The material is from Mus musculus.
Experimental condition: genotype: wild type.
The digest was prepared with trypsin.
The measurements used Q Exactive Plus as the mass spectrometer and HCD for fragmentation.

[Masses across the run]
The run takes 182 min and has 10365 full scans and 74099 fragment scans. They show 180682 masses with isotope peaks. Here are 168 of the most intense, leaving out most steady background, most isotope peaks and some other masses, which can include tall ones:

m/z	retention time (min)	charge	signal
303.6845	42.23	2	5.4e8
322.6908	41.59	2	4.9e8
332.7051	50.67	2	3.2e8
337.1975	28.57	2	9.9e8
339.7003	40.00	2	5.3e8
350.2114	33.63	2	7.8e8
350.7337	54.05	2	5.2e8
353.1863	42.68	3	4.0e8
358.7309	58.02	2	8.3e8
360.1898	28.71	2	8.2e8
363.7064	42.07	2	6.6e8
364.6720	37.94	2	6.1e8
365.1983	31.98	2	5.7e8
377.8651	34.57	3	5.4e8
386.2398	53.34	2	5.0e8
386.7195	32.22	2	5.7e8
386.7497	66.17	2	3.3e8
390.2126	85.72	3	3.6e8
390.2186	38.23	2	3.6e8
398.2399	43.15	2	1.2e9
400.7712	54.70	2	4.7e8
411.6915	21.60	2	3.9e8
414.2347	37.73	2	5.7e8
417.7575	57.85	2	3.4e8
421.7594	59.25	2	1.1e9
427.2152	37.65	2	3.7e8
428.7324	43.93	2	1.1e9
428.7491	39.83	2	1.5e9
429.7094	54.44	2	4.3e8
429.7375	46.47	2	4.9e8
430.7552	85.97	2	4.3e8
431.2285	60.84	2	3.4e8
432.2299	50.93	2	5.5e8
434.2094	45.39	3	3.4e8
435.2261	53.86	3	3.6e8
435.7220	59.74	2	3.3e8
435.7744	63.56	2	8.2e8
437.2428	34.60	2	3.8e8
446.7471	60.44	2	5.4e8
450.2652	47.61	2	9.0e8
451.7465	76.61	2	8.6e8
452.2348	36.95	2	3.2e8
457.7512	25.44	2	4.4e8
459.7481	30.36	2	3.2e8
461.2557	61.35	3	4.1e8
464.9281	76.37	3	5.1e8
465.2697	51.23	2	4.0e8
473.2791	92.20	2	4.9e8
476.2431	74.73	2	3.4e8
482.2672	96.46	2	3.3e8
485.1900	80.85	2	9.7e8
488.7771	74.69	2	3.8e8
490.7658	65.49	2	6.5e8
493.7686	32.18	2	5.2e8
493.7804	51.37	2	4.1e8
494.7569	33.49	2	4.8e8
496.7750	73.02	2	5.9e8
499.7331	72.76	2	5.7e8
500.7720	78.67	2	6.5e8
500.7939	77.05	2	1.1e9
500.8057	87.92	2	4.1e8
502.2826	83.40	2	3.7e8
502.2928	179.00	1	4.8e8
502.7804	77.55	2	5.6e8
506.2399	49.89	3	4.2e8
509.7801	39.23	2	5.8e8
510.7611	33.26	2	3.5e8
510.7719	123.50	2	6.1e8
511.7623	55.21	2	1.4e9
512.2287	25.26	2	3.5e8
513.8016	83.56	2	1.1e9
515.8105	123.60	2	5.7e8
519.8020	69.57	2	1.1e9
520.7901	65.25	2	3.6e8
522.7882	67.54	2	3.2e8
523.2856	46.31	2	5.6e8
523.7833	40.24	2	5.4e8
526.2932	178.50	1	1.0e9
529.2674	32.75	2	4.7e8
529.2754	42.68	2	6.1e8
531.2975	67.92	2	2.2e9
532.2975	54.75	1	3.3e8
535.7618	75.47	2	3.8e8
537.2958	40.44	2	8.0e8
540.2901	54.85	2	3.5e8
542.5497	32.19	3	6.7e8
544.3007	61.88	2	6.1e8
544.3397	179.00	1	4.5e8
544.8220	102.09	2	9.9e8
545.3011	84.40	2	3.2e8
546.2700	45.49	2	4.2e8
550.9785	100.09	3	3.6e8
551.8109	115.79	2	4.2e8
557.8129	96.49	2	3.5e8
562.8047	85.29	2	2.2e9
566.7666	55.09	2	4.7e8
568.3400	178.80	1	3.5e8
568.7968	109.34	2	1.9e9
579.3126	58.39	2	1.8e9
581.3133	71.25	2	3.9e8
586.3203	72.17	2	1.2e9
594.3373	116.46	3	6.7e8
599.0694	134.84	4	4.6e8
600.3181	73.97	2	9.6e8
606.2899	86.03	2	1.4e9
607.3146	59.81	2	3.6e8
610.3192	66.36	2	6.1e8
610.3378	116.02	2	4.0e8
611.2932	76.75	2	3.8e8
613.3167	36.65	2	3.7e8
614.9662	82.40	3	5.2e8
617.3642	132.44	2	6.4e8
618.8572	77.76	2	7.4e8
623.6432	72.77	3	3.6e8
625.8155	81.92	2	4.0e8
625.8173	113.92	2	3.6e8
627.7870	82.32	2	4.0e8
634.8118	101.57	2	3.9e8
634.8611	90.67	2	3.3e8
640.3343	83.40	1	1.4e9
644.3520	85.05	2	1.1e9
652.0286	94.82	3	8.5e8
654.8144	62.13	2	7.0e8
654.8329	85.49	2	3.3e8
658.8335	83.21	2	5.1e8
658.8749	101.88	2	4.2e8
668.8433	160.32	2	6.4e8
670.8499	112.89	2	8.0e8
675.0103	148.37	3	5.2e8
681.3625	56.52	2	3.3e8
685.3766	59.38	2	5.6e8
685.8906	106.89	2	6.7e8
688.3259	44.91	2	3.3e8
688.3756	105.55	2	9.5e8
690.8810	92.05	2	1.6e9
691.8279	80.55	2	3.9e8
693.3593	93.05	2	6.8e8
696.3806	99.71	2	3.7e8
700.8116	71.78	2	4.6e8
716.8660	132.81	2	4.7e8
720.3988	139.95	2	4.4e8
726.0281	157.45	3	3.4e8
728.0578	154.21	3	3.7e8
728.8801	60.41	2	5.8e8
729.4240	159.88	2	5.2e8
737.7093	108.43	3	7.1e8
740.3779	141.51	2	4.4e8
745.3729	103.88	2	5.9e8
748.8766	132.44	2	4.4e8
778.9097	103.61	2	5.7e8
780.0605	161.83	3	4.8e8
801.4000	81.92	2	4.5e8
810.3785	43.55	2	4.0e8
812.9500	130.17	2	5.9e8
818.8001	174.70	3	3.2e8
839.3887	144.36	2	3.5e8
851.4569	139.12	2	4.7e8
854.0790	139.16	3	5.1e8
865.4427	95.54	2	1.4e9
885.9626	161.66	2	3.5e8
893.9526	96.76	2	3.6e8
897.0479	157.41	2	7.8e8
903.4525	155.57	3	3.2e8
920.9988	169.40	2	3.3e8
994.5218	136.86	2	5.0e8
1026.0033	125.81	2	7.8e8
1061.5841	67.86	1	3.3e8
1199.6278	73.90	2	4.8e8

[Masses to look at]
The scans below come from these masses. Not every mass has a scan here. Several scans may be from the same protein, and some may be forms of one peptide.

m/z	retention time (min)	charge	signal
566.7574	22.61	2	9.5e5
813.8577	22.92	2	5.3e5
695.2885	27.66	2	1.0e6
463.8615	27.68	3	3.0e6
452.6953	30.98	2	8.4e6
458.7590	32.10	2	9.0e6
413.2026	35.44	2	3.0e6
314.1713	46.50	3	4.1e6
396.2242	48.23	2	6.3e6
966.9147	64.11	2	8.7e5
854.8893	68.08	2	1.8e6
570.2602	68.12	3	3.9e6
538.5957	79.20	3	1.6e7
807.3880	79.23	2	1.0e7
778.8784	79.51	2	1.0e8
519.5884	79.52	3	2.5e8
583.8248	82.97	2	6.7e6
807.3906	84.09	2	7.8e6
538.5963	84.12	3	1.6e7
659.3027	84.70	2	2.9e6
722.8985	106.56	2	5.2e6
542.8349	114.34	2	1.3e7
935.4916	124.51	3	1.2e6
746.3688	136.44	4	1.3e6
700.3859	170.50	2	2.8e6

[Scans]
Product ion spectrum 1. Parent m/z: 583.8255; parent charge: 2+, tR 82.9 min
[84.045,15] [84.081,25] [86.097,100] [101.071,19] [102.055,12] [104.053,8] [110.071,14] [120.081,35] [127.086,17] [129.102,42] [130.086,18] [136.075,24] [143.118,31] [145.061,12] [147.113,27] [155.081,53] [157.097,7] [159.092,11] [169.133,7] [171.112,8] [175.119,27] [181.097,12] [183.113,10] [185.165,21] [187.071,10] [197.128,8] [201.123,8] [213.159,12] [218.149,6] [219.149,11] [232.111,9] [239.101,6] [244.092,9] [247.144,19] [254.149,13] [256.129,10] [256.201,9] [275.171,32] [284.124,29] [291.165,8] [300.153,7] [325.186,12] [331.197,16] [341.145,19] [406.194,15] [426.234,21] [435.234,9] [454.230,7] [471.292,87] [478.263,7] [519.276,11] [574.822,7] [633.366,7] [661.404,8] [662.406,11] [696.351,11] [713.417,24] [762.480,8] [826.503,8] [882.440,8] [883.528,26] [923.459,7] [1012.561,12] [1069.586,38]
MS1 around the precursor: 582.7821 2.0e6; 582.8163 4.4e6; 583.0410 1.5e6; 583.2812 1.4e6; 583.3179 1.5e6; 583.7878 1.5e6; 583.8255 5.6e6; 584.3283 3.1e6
First choice: PGEGLELPVGAK [99%]
Peak labels: 84.045 imm E-18, 84.081 imm K-17, 86.097 imm L/I, 102.055 imm E, 127.086 a2, 129.102 y1-18, 130.086 y1-17, 143.118 internal GL-28, 147.113 y1, 155.081 b2, 157.097 internal VG, 169.133 internal PV-28, 171.112 internal GL, 187.071 internal GE, 197.128 internal PV, 201.123 y2-17, 218.149 y2, 244.092 internal GEG, 254.149 internal PVG, 256.129 a3, 275.171 y3, 284.124 b3, 300.153 internal EGL, 325.186 internal PVGA, 341.145 b4, 426.234 a5, 454.230 b5, 471.292 y5, 574.822 parent-18^2, 696.351 b7, 713.417 y7, 826.503 y8, 883.528 y9, 1012.561 y10, 1069.586 y11

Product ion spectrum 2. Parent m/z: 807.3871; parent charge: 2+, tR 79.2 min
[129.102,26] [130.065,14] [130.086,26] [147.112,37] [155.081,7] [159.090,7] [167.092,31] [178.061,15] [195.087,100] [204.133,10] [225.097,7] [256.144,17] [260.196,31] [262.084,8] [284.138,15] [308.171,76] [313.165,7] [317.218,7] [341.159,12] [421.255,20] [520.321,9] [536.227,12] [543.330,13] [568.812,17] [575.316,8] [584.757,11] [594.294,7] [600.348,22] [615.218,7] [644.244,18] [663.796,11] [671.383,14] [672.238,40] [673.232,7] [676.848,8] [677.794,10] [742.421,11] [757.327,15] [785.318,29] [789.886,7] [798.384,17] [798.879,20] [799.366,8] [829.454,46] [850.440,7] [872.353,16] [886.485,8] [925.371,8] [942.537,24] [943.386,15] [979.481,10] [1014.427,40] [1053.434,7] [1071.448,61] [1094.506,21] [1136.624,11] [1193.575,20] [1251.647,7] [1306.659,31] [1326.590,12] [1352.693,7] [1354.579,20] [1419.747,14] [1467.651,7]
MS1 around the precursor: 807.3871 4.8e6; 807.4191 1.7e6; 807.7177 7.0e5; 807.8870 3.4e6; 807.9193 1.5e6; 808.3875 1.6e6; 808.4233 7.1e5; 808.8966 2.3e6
First choice: C[+57.0215]TTDH[+57.0215]ISAAGPWLK [90%]
Peak labels: 129.102 y1-18, 130.086 y1-17, 147.112 y1, 155.081 internal GP, 159.090 imm W, 256.144 internal PW-28, 260.196 y2, 262.084 b2, 284.138 internal PW, 308.171 internal H[+57.0215]I, 341.159 internal GPW, 536.227 b10^2, 543.330 y4, 568.812 y10^2, 584.757 b11^2, 600.348 y5, 644.244 a5, 671.383 y6, 672.238 b5, 676.848 y12^2, 677.794 b12^2, 742.421 y7, 757.327 a6, 785.318 b6, 798.384 parent-18^2, 798.879 parent-17^2, 829.454 y8, 872.353 b7, 925.371 b8-18, 942.537 y9, 943.386 b8, 1014.427 b9, 1053.434 b10-18, 1071.448 b10, 1136.624 y10, 1251.647 y11, 1326.590 a12, 1352.693 y12, 1354.579 b12, 1467.651 b13

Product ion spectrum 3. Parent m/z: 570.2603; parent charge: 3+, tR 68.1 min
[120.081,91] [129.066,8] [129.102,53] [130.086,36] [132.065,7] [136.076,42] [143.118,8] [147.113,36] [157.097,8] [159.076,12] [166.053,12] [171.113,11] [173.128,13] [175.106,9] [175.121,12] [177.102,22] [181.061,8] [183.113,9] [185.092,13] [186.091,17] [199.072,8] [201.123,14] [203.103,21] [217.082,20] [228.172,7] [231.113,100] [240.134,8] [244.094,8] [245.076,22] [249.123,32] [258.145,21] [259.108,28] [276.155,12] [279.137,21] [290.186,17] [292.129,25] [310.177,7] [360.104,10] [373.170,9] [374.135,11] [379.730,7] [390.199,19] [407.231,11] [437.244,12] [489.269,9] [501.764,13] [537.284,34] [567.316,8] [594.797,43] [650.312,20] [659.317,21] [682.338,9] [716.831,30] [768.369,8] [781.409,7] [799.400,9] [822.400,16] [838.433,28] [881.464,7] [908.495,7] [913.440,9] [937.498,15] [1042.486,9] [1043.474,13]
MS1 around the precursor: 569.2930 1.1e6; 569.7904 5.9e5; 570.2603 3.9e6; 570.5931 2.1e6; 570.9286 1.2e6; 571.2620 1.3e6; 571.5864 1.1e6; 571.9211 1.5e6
First choice: EFDEDAEDRLVNEK [99%]
Peak labels: 120.081 imm F, 129.102 y1-18, 130.086 y1-17, 147.113 y1, 217.082 internal DE-28, 244.094 internal NE, 245.076 internal DE, 249.123 a2, 258.145 y2-18, 259.108 b2-18, 276.155 y2, 360.104 internal DED, 373.170 y3-17, 374.135 b3-18, 379.730 y6^2, 390.199 y3, 437.244 y7^2, 489.269 y4, 501.764 y8^2, 537.284 y9^2, 594.797 y10^2, 650.312 y11-18^2, 659.317 y11^2, 716.831 y12^2

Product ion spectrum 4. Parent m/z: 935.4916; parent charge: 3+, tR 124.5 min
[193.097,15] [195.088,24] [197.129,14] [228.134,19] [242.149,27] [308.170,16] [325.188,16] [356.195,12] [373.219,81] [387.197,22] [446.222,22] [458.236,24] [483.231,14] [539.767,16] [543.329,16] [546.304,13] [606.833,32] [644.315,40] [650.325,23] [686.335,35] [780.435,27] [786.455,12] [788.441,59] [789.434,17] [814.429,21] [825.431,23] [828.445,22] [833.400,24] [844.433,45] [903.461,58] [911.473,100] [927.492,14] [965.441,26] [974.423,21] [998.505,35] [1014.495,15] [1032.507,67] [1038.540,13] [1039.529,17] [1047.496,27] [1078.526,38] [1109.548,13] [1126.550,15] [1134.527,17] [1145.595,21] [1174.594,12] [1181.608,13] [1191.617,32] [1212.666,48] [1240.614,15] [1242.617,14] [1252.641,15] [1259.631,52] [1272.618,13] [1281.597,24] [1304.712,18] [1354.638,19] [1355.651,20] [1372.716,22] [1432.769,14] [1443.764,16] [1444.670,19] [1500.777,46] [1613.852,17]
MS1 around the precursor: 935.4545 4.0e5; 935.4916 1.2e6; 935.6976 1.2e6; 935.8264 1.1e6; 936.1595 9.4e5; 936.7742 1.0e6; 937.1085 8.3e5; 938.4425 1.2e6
First choice: GHLDNISNNLLIGAINIENGK[+58.0055]ANSVR [70%]
Peak labels: 195.088 b2, 242.149 internal IGA, 308.170 b3, 356.195 internal GAIN, 458.236 y4-17, 483.231 b9^2, 539.767 b10^2, 546.304 y5, 650.325 b6, 789.434 y7, 833.400 b8-18, 903.461 y8, 965.441 b9, 1014.495 y9-18, 1032.507 y9, 1078.526 b10, 1145.595 y10, 1174.594 b11-17, 1191.617 b11, 1242.617 y11-17, 1259.631 y11, 1304.712 b12, 1372.716 y12, 1432.769 b14, 1443.764 y13, 1500.777 y14, 1613.852 y15

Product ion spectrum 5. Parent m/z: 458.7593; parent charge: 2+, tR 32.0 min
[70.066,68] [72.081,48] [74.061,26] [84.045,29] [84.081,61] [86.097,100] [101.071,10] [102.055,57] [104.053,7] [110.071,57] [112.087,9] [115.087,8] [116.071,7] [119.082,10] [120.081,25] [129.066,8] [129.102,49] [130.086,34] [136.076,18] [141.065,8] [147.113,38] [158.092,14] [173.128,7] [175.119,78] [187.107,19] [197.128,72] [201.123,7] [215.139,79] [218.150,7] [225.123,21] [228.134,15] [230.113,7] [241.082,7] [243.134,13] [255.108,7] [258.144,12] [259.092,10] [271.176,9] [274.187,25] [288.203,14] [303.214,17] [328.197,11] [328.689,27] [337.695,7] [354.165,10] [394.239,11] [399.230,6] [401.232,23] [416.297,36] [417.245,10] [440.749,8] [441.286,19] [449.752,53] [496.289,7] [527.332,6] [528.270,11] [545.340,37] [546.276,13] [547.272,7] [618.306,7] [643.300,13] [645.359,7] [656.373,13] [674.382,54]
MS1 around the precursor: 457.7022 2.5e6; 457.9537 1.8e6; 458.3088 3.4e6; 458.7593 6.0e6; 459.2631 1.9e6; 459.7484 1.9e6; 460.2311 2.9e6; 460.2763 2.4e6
First choice: ELEEIRK [90%]
Peak labels: 84.045 imm E-18, 84.081 imm K-17, 86.097 imm L/I, 102.055 a1, 112.087 imm R-17, 129.102 y1-18, 130.086 y1-17, 147.113 y1, 215.139 a2, 225.123 b2-18, 241.082 internal EE-18, 243.134 b2, 259.092 internal EE, 303.214 y2, 328.689 y5-18^2, 337.695 y5^2, 354.165 b3-18, 394.239 y6^2, 416.297 y3, 449.752 parent-18^2, 527.332 y4-18, 545.340 y4, 656.373 y5-18, 674.382 y5

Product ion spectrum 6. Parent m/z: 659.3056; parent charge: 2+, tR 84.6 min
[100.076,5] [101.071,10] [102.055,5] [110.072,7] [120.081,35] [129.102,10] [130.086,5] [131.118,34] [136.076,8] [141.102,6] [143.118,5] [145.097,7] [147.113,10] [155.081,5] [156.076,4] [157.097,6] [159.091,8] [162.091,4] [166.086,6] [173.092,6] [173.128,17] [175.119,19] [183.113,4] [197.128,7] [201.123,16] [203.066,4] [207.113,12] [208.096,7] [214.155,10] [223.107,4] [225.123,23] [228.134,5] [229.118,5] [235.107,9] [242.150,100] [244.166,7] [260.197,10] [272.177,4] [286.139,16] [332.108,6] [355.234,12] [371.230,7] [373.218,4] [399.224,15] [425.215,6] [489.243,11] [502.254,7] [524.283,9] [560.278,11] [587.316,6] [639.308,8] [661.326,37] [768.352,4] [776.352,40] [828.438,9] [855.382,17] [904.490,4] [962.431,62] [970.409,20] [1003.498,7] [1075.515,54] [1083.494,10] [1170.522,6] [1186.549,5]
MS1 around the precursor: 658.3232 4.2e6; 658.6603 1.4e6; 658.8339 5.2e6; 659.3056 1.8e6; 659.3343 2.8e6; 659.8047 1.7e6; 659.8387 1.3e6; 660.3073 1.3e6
First choice: FSLDSEDVYSR [90%]
Peak labels: 102.055 imm E, 120.081 imm F, 136.076 imm Y, 175.119 y1, 207.113 a2, 235.107 b2, 425.215 y3, 524.283 y4, 639.308 y5, 768.352 y6, 855.382 y7, 970.409 y8, 1083.494 y9, 1170.522 y10
Another precursor seems to contribute: LQIWDTAGQER, 2+, precursor 658.83. Ions: 242.150 b2, 355.234 b3, 489.243 y4, 560.278 y5, 661.326 y6, 776.352 y7, 962.431 y8, 1075.515 y9

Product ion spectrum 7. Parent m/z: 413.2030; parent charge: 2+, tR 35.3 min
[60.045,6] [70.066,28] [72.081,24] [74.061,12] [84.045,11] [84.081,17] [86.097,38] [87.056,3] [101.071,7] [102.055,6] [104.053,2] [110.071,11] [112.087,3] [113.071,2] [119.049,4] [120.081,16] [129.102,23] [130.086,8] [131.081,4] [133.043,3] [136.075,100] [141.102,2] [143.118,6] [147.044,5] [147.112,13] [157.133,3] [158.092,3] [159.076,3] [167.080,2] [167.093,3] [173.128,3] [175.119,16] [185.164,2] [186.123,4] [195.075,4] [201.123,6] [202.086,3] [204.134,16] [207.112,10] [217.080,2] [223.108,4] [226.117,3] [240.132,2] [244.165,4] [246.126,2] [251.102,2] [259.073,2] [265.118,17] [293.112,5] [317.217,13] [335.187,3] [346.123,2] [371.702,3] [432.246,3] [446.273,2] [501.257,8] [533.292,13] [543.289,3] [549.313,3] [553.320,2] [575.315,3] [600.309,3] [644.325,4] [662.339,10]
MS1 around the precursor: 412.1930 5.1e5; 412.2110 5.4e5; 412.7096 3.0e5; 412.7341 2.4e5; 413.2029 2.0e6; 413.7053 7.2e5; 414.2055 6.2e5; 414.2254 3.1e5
First choice: YETDLGK [99%]
Peak labels: 74.061 imm T, 84.045 imm E-18, 84.081 imm K-17, 86.097 imm L/I, 102.055 imm E, 129.102 y1-18, 130.086 y1-17, 136.075 imm Y, 147.112 y1, 186.123 y2-18, 204.134 y2, 217.080 internal TD, 265.118 a2, 293.112 b2, 317.217 y3, 346.123 internal ETD, 432.246 y4, 533.292 y5, 644.325 y6-18, 662.339 y6

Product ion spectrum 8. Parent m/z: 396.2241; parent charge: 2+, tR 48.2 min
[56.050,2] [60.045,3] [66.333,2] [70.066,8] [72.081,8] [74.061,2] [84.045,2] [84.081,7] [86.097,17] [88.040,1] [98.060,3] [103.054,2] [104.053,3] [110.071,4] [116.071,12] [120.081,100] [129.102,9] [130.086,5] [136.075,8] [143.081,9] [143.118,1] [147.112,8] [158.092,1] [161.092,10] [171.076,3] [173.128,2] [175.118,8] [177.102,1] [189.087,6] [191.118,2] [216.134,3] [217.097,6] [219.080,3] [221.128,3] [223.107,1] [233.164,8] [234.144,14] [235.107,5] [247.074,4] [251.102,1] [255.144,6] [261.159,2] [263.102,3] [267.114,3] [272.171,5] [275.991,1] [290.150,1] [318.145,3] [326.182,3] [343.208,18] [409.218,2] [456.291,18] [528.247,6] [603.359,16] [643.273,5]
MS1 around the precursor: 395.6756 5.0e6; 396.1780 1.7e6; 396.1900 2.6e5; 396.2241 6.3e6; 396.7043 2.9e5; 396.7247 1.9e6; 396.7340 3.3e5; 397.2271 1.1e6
First choice: STFIAPR [99%]
Peak labels: 60.045 a1, 70.066 imm P, 74.061 imm T, 86.097 imm L/I, 120.081 imm F, 158.092 y1-17, 161.092 a2, 171.076 b2-18, 175.118 y1, 189.087 b2, 233.164 internal FI-28, 255.144 y2-17, 261.159 internal FI, 272.171 y2, 318.145 b3-18, 326.182 y3-17, 343.208 y3, 456.291 y4, 603.359 y5

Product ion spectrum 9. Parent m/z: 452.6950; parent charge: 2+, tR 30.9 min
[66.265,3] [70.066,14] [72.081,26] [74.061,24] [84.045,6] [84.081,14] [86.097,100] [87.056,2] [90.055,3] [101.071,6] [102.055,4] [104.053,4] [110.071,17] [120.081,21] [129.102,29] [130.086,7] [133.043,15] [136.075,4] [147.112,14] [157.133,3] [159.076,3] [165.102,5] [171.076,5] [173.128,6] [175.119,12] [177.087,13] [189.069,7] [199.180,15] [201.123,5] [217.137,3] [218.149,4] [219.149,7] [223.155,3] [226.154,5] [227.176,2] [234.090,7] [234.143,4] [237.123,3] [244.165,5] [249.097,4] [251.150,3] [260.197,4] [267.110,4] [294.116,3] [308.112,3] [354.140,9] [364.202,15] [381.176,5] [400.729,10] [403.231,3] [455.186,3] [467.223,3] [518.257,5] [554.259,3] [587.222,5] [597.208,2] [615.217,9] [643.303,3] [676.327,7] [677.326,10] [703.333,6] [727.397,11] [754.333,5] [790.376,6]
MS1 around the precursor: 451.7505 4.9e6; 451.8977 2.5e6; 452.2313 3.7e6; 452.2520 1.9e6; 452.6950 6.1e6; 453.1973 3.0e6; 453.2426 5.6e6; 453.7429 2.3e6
First choice: C[+57.0215]TTDHISA [45%]
Peak labels: 74.061 imm T, 86.097 imm L/I, 90.055 y1, 110.071 imm H, 133.043 a1, 159.076 y2-18, 177.087 y2, 234.090 a2, 308.112 b5^2, 354.140 internal TDH, 455.186 internal TTDH, 467.223 internal TDHI, 587.222 a5, 597.208 b5-18, 615.217 b5, 643.303 y6

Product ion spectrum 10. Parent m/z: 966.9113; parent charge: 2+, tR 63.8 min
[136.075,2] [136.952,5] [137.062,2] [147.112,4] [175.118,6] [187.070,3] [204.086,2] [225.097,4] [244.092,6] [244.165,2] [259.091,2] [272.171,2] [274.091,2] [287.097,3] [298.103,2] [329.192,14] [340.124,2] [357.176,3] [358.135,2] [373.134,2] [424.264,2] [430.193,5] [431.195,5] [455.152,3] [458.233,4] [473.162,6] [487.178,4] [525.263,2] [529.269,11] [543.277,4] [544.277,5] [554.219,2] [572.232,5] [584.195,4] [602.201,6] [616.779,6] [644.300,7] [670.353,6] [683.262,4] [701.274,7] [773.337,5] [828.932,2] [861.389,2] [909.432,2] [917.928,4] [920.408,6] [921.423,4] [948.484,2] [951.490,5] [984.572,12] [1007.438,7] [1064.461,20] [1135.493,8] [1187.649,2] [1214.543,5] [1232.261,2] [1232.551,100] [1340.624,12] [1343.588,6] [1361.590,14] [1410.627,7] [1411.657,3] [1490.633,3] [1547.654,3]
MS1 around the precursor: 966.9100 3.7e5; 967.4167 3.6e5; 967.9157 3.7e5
First choice: VDGGGGEEPAGSFEDAEGPR [99%]
Peak labels: 175.118 y1, 187.070 internal GE, 244.092 internal GGE, 259.091 internal EE, 272.171 y2, 287.097 internal DGGG, 329.192 y3, 373.134 internal GGEE, 458.233 y4, 529.269 y5, 554.219 b7-18, 572.232 b7, 616.779 y12^2, 644.300 y6, 683.262 b8-18, 701.274 b8, 773.337 y7, 920.408 y8, 1007.438 y9, 1064.461 y10, 1135.493 y11, 1214.543 y12-18, 1232.551 y12, 1343.588 y13-18, 1361.590 y13, 1490.633 y14, 1547.654 y15

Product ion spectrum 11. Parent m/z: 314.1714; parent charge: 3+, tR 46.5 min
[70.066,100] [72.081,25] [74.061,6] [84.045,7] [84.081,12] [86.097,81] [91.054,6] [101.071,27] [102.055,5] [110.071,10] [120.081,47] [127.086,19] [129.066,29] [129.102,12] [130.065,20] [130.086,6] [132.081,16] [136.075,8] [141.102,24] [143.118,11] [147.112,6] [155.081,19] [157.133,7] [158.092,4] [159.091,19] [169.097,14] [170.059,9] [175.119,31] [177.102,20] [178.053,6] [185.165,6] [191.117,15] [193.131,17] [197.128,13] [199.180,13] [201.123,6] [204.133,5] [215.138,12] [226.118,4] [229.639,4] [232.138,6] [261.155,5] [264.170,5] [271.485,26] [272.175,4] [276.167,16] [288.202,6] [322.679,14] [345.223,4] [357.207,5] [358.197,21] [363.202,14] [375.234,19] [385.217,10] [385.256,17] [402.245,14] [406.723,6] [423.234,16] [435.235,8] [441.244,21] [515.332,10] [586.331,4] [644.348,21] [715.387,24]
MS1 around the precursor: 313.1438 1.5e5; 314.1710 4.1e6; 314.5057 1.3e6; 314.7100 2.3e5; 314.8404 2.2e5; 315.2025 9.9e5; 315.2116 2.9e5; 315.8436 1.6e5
First choice: AGPSWGLPR [98%]
Peak labels: 70.066 imm P, 86.097 imm L/I, 101.071 a2, 129.066 b2, 158.092 y1-17, 159.091 imm W, 175.119 y1, 193.131 y3^2, 226.118 b3, 271.485 y7^3, 358.197 y6^2, 385.256 y3, 406.723 y7^2, 435.235 y8^2, 715.387 y6

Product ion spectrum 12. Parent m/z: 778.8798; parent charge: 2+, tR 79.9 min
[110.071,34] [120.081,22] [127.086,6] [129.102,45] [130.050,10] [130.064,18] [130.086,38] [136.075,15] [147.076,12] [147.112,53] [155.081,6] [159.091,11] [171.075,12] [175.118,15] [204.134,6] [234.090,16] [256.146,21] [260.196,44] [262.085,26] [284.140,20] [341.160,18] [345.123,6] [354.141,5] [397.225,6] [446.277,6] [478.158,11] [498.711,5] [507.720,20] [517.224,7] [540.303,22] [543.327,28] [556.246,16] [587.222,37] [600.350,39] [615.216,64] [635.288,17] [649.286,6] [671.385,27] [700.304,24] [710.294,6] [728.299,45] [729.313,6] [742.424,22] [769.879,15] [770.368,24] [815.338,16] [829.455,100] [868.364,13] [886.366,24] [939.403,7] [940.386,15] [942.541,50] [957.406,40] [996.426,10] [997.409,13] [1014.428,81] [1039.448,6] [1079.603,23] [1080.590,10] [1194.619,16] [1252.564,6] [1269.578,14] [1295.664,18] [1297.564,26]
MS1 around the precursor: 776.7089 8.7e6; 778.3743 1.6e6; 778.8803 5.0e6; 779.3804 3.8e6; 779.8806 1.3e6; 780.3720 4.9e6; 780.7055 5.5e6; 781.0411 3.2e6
Compared with scan 2, this peptide measures about 57.01 Da lighter. Shared peaks include that scan's y1, y2, y4, y5, y6, y7, y8 and y9. Moved by the same mass: that scan's b5 to 615.216, b6 to 728.299, b7 to 815.338, b8 to 886.366, b9 to 957.406.
First choice: C[+57.0215]TTDHISAAGPWLK [99%]
Peak labels: 110.071 imm H, 127.086 internal GP-28, 129.102 y1-18, 130.086 y1-17, 147.112 y1, 155.081 internal GP, 159.091 imm W, 234.090 a2, 256.146 internal PW-28, 260.196 y2, 262.085 b2, 284.140 internal PW, 341.160 internal GPW, 345.123 b3-18, 354.141 internal TDH, 397.225 internal PWL, 446.277 y3, 478.158 b4, 498.711 b10-18^2, 507.720 b10^2, 540.303 y10^2, 543.327 y4, 556.246 b11^2, 587.222 a5, 600.350 y5, 615.216 b5, 649.286 b12^2, 671.385 y6, 700.304 a6, 710.294 b6-18, 728.299 b6, 742.424 y7, 769.879 parent-18^2, 770.368 parent-17^2, 815.338 b7, 829.455 y8, 868.364 b8-18, 886.366 b8, 939.403 b9-18, 942.541 y9, 957.406 b9, 996.426 b10-18, 1014.428 b10, 1079.603 y10, 1194.619 y11, 1295.664 y12, 1297.564 b12

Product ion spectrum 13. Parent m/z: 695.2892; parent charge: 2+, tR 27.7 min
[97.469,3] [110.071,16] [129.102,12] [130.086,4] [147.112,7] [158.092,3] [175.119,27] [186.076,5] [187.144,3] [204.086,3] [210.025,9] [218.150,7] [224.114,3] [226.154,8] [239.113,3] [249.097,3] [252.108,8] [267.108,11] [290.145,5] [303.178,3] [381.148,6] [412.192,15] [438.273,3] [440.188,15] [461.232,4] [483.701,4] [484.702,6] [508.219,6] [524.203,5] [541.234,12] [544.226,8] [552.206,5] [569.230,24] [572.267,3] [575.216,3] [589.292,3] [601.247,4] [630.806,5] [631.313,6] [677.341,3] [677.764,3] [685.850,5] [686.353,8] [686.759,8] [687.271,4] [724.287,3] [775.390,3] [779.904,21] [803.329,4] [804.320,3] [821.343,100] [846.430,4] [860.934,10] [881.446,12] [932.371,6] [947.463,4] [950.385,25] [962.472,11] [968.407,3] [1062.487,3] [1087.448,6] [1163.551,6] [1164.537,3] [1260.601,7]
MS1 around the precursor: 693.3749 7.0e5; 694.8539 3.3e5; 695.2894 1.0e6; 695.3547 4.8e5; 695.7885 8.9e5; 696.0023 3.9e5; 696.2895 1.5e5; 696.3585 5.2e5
First choice: STNHEPSEMSN[+0.9840]R [99%]
Peak labels: 110.071 imm H, 158.092 y1-17, 175.119 y1, 224.114 internal NH-28, 239.113 internal HE-28, 249.097 internal HE-18, 252.108 internal NH, 267.108 internal HE, 290.145 y2, 381.148 internal NHE, 412.192 a4, 440.188 b4, 508.219 y4, 541.234 a5, 544.226 y9^2, 552.206 b5-17, 569.230 b5, 601.247 y10^2, 724.287 y6, 803.329 y7-18, 804.320 y7-17, 821.343 y7, 932.371 y8-18, 950.385 y8, 1087.448 y9

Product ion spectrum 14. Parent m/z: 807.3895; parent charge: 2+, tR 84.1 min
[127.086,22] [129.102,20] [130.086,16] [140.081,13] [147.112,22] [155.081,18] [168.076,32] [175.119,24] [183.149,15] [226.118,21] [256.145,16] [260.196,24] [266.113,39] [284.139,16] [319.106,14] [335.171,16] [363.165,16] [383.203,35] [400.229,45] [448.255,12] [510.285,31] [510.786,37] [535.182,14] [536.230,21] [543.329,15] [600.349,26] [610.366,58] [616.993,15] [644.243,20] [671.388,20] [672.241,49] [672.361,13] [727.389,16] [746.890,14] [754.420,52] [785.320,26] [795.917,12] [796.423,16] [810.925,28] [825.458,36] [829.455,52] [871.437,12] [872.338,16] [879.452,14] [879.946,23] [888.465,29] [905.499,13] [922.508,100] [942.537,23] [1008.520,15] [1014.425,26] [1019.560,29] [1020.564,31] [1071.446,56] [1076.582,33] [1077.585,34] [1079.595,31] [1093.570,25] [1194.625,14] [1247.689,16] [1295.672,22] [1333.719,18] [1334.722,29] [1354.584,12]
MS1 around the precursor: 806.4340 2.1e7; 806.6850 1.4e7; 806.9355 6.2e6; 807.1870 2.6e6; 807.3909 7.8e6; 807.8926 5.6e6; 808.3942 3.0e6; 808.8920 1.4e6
The same precursor as scan 2, but 5 min later. A modification may sit on another residue here, which would move the fragments between the two sites. Shared peaks include that scan's b12, y1, y2, y4, y5, y6, y8 and y9.
First choice: [+57.0215]-C[+57.0215]TTDHISAAGPWLK [65%]
Peak labels: 129.102 y1-18, 130.086 y1-17, 147.112 y1, 226.118 internal AGP, 260.196 y2, 319.106 b2, 535.182 b4, 536.230 b10^2, 543.329 y4, 600.349 y5, 644.243 a5, 671.388 y6, 672.241 b5, 785.320 b6, 829.455 y8, 942.537 y9, 1014.425 b9, 1071.446 b10, 1079.595 y10, 1194.625 y11, 1295.672 y12, 1354.584 b12

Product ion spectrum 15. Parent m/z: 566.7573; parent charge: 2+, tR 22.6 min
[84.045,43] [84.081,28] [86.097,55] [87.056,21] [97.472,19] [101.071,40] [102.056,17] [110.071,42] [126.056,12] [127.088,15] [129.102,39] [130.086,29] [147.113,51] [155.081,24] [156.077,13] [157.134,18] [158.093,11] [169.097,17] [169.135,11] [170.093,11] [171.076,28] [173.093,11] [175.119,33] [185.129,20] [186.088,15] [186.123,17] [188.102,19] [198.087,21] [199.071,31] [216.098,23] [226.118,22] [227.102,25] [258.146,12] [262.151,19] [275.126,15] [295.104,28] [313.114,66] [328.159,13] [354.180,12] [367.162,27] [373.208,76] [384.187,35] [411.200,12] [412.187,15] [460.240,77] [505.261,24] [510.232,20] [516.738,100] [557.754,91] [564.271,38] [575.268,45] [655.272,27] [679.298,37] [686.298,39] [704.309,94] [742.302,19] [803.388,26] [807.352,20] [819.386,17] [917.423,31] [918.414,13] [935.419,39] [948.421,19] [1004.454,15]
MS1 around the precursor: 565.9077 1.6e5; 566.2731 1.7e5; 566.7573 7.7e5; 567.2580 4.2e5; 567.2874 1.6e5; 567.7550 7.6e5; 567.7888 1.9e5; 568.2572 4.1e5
First choice: QSNVEDSPEK [99%]
Peak labels: 84.045 imm E-18, 84.081 imm K-17, 87.056 imm N, 101.071 a1, 102.056 imm E, 129.102 y1-18, 130.086 y1-17, 147.113 y1, 188.102 a2, 198.087 b2-18, 199.071 b2-17, 216.098 b2, 227.102 internal PE, 258.146 y2-18, 313.114 b3-17, 373.208 y3, 411.200 b4-18, 412.187 b4-17, 460.240 y4, 557.754 parent-18^2, 575.268 y5, 655.272 b6-18, 686.298 y6-18, 704.309 y6, 742.302 b7-18, 917.423 y8, 1004.454 y9

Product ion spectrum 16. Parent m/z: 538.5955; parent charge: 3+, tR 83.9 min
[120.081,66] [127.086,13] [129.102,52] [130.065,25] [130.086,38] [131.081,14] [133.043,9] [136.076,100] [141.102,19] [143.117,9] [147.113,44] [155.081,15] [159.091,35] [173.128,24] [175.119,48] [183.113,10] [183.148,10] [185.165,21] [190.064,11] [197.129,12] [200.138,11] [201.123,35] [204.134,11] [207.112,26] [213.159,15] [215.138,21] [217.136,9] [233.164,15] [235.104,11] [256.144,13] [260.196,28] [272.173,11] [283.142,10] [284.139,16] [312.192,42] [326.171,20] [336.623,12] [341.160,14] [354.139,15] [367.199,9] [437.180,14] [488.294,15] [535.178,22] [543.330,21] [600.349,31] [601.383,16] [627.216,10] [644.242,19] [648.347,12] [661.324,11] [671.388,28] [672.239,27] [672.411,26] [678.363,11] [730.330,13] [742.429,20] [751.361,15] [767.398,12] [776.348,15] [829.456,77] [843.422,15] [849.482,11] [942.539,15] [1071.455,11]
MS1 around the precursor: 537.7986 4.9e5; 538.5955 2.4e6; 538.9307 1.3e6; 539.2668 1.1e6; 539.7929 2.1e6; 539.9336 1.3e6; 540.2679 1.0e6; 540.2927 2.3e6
Same neutral mass as scan 2, in a different charge state, but 5 min later. A modification may sit on another residue here, which would move the fragments between the two sites. Shared peaks include scan 2's y1, y2, y4, y5, y6, y7, y8 and y9.
First choice: [+57.0215]-C[+57.0215]TTDHISAAGPWLK [70%]
Peak labels: 129.102 y1-18, 130.086 y1-17, 133.043 imm C(cam), 147.113 y1, 159.091 imm W, 190.064 a1, 260.196 y2, 336.623 b5^2, 341.160 internal GPW, 354.139 internal TDH, 535.178 b4, 543.330 y4, 600.349 y5, 644.242 a5, 648.347 y12^2, 671.388 y6, 672.239 b5, 742.429 y7, 829.456 y8, 942.539 y9, 1071.455 b10

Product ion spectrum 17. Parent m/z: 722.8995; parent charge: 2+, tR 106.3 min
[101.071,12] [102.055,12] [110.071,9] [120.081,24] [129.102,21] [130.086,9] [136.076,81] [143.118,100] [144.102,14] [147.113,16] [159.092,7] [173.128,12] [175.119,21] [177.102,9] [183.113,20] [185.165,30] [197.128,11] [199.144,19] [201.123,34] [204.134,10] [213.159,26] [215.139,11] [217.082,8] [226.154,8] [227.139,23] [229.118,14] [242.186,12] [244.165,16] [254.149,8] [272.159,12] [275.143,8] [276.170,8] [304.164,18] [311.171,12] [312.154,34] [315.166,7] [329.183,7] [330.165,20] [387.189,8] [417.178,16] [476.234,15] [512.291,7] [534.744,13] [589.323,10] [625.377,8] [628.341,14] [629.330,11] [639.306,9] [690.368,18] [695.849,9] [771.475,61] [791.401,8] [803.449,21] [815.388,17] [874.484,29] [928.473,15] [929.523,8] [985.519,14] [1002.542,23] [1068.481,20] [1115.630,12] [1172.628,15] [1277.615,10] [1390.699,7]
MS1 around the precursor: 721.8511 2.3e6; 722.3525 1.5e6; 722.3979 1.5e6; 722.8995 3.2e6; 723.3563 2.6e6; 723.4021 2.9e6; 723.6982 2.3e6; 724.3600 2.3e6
First choice: LSEIQALTLAEEK [99%]
Peak labels: 101.071 imm Q, 102.055 imm E, 129.102 y1-18, 130.086 y1-17, 147.113 y1, 173.128 a2, 183.113 b2-18, 201.123 b2, 312.154 b3-18, 330.165 b3, 387.189 y3-18, 476.234 y4, 589.323 y5, 690.368 y6, 803.449 y7, 874.484 y8, 985.519 y9-17, 1002.542 y9, 1115.630 y10

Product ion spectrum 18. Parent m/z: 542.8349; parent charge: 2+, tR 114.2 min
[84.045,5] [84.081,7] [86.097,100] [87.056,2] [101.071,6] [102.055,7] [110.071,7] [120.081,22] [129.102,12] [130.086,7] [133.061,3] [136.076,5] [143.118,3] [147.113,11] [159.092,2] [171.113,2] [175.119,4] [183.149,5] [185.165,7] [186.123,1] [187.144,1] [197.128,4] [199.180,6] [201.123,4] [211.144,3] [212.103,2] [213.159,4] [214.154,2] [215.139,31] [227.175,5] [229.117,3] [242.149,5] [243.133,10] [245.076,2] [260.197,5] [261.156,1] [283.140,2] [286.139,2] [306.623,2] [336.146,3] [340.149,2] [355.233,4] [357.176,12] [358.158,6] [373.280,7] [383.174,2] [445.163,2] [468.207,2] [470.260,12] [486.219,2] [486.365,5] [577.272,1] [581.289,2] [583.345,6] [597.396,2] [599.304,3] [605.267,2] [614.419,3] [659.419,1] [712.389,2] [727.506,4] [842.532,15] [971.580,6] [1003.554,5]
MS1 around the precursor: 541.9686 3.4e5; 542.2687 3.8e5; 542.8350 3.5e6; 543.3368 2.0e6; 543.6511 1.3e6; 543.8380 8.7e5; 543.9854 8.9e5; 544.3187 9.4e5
First choice: LEDLQILIK [99%]
Peak labels: 84.045 imm E-18, 84.081 imm K-17, 86.097 imm L/I, 101.071 imm Q, 102.055 imm E, 129.102 y1-18, 130.086 y1-17, 147.113 y1, 199.180 internal IL-28, 201.123 internal DL-28, 214.154 internal LQ-28, 215.139 a2, 227.175 internal IL, 229.117 internal DL, 242.149 internal LQ, 243.133 b2, 245.076 internal ED, 260.197 y2, 340.149 b3-18, 355.233 internal LQI, 357.176 internal DLQ, 358.158 b3, 373.280 y3, 470.260 internal DLQI, 486.219 internal EDLQ, 486.365 y4, 581.289 b5-18, 597.396 y5-17, 599.304 b5, 614.419 y5, 712.389 b6, 727.506 y6, 842.532 y7, 971.580 y8

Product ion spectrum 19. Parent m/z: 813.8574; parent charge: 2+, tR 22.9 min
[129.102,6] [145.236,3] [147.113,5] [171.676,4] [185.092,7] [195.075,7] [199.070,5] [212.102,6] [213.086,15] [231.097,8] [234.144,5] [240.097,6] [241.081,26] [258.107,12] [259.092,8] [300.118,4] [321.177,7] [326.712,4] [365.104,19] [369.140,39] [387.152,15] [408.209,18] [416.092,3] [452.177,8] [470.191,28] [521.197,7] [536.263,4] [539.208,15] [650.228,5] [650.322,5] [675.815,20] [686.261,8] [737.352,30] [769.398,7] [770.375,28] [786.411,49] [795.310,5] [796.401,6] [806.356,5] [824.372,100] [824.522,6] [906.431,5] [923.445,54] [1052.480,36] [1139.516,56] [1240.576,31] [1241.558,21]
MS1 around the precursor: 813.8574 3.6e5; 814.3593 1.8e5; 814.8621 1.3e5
First choice: EEQTSEVSSNQSSSK [99%]
Peak labels: 129.102 y1-18, 147.113 y1, 231.097 a2, 234.144 y2, 240.097 internal EQ-18, 241.081 b2-18, 258.107 internal EQ, 259.092 b2, 321.177 y3, 369.140 b3-18, 387.152 b3, 408.209 y4, 470.191 b4-18, 536.263 y5, 675.815 y13-18^2, 686.261 b6-18, 737.352 y7, 806.356 y8-18, 824.372 y8, 923.445 y9, 1052.480 y10, 1139.516 y11, 1240.576 y12

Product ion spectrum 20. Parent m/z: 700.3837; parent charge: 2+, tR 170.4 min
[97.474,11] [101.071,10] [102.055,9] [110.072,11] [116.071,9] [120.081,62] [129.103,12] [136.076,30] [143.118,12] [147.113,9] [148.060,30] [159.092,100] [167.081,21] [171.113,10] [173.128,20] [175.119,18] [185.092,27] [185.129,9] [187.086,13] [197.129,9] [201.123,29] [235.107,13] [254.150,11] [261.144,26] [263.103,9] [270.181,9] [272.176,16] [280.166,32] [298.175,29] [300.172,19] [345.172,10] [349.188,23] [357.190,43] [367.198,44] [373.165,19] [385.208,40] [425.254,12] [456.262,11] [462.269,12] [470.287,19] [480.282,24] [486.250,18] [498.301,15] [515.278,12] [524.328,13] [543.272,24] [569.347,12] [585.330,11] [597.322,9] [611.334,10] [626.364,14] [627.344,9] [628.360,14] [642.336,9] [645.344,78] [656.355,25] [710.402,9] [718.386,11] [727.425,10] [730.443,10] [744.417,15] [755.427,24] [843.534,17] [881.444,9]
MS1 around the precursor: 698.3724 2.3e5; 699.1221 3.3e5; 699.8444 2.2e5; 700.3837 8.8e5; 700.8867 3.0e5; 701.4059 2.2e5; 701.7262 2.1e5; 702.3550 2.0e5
First choice: GLWWLVPSLSLE [99%]
Peak labels: 102.055 imm E, 143.118 a2, 148.060 y1, 159.092 imm W, 171.113 b2, 261.144 y2, 280.166 internal PSL-18, 298.175 internal PSL, 357.190 b3, 385.208 internal PSLS, 486.250 internal LWW, 515.278 a4, 543.272 b4, 628.360 a5, 645.344 y6, 656.355 b5, 727.425 a6, 744.417 y7, 755.427 b6

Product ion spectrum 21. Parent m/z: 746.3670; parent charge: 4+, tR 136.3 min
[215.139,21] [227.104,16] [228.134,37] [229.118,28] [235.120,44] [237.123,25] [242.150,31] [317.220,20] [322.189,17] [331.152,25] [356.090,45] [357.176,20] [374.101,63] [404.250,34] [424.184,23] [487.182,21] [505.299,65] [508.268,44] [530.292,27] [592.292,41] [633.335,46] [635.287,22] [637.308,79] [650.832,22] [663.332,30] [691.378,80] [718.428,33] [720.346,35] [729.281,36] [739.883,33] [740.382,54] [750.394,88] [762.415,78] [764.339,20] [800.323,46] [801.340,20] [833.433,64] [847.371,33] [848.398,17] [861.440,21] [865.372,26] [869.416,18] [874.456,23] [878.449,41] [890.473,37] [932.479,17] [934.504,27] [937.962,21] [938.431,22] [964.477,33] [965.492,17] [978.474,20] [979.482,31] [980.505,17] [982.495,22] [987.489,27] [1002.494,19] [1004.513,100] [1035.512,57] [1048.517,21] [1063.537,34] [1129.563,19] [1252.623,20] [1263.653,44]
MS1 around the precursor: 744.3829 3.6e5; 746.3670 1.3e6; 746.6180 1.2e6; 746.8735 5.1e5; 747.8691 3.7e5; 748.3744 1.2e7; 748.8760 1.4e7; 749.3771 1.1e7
First choice: HPNGTQETILLNH[+57.0215]TFNETQIEWFR [65%]
Peak labels: 235.120 b2, 322.189 y2, 331.152 b3-18, 424.184 b8-18^2, 508.268 y3, 635.287 b6, 637.308 y4, 650.832 b12-18^2, 740.382 y17^3, 750.394 y5, 764.339 b7, 847.371 b8-18, 861.440 y6-17, 865.372 b8, 878.449 y6, 937.962 b16^2, 978.474 b9, 979.482 y7, 1002.494 b17^2

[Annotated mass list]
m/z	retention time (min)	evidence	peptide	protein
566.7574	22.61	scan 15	QSNVEDSPEK	Shank2
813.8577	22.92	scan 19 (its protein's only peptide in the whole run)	EEQTSEVSSNQSSSK	Trappc12 (rests on one peptide)
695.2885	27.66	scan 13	STNHEPSEMSN[+0.9840]R	Cbln1 (or a close relative)
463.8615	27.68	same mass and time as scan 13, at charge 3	STNHEPSEMSN[+0.9840]R	Cbln1 (or a close relative)
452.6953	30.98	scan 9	C[+57.0215]TTDHISA (only a guess)	Aco2, if the peptide is right
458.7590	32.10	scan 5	ELEEIRK	Ube2l3 (or a close relative)
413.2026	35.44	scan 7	YETDLGK	Shank2
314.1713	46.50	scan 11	AGPSWGLPR	Ulk3
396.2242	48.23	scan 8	STFIAPR	Cbln1
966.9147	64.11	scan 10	VDGGGGEEPAGSFEDAEGPR	Hcn1
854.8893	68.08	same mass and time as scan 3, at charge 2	EFDEDAEDRLVNEK	Septin9
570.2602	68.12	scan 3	EFDEDAEDRLVNEK	Septin9
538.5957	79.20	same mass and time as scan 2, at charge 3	C[+57.0215]TTDH[+57.0215]ISAAGPWLK	Aco2
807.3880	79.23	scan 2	C[+57.0215]TTDH[+57.0215]ISAAGPWLK	Aco2
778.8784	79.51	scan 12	C[+57.0215]TTDHISAAGPWLK	Aco2
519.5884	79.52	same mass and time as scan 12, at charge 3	C[+57.0215]TTDHISAAGPWLK	Aco2
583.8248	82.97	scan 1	PGEGLELPVGAK	Shank2
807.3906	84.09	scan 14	[+57.0215]-C[+57.0215]TTDHISAAGPWLK (uncertain)	Aco2, if the peptide is right
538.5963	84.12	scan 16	[+57.0215]-C[+57.0215]TTDHISAAGPWLK (uncertain)	Aco2, if the peptide is right
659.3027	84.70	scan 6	FSLDSEDVYSR	Shank2
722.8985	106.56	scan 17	LSEIQALTLAEEK	Ndufaf7
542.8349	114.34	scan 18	LEDLQILIK	Aco2
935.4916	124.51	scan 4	GHLDNISNNLLIGAINIENGK[+58.0055]ANSVR (uncertain)	Aco2, if the peptide is right
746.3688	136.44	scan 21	HPNGTQETILLNH[+57.0215]TFNETQIEWFR (uncertain)	Aco2, if the peptide is right
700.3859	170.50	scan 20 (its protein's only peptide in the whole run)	GLWWLVPSLSLE	Opalin (rests on one peptide)

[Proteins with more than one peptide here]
- Scans 1, 6, 7 and 15: 4 peptides of SH3 and multiple ankyrin repeat domains protein 2 (Shank2, Q80Z38). These scans cover residues 585-595, 642-651, 907-913 and 1267-1278 of its 1476 residues.
- Scans 2, 12 and 18: 2 peptides of Aconitate hydratase, mitochondrial (Aco2, Q99KI0). These scans cover residues 579-587 and 592-605 of its 780 residues. Scans 4, 9, 14, 16 and 21 may belong here too.
- Scans 8 and 13: 2 peptides of Cerebellin-1 (Cbln1, Q9R171). These scans cover residues 69-80 and 102-108 of its 193 residues. 1 of the peptides could also come from a close relative.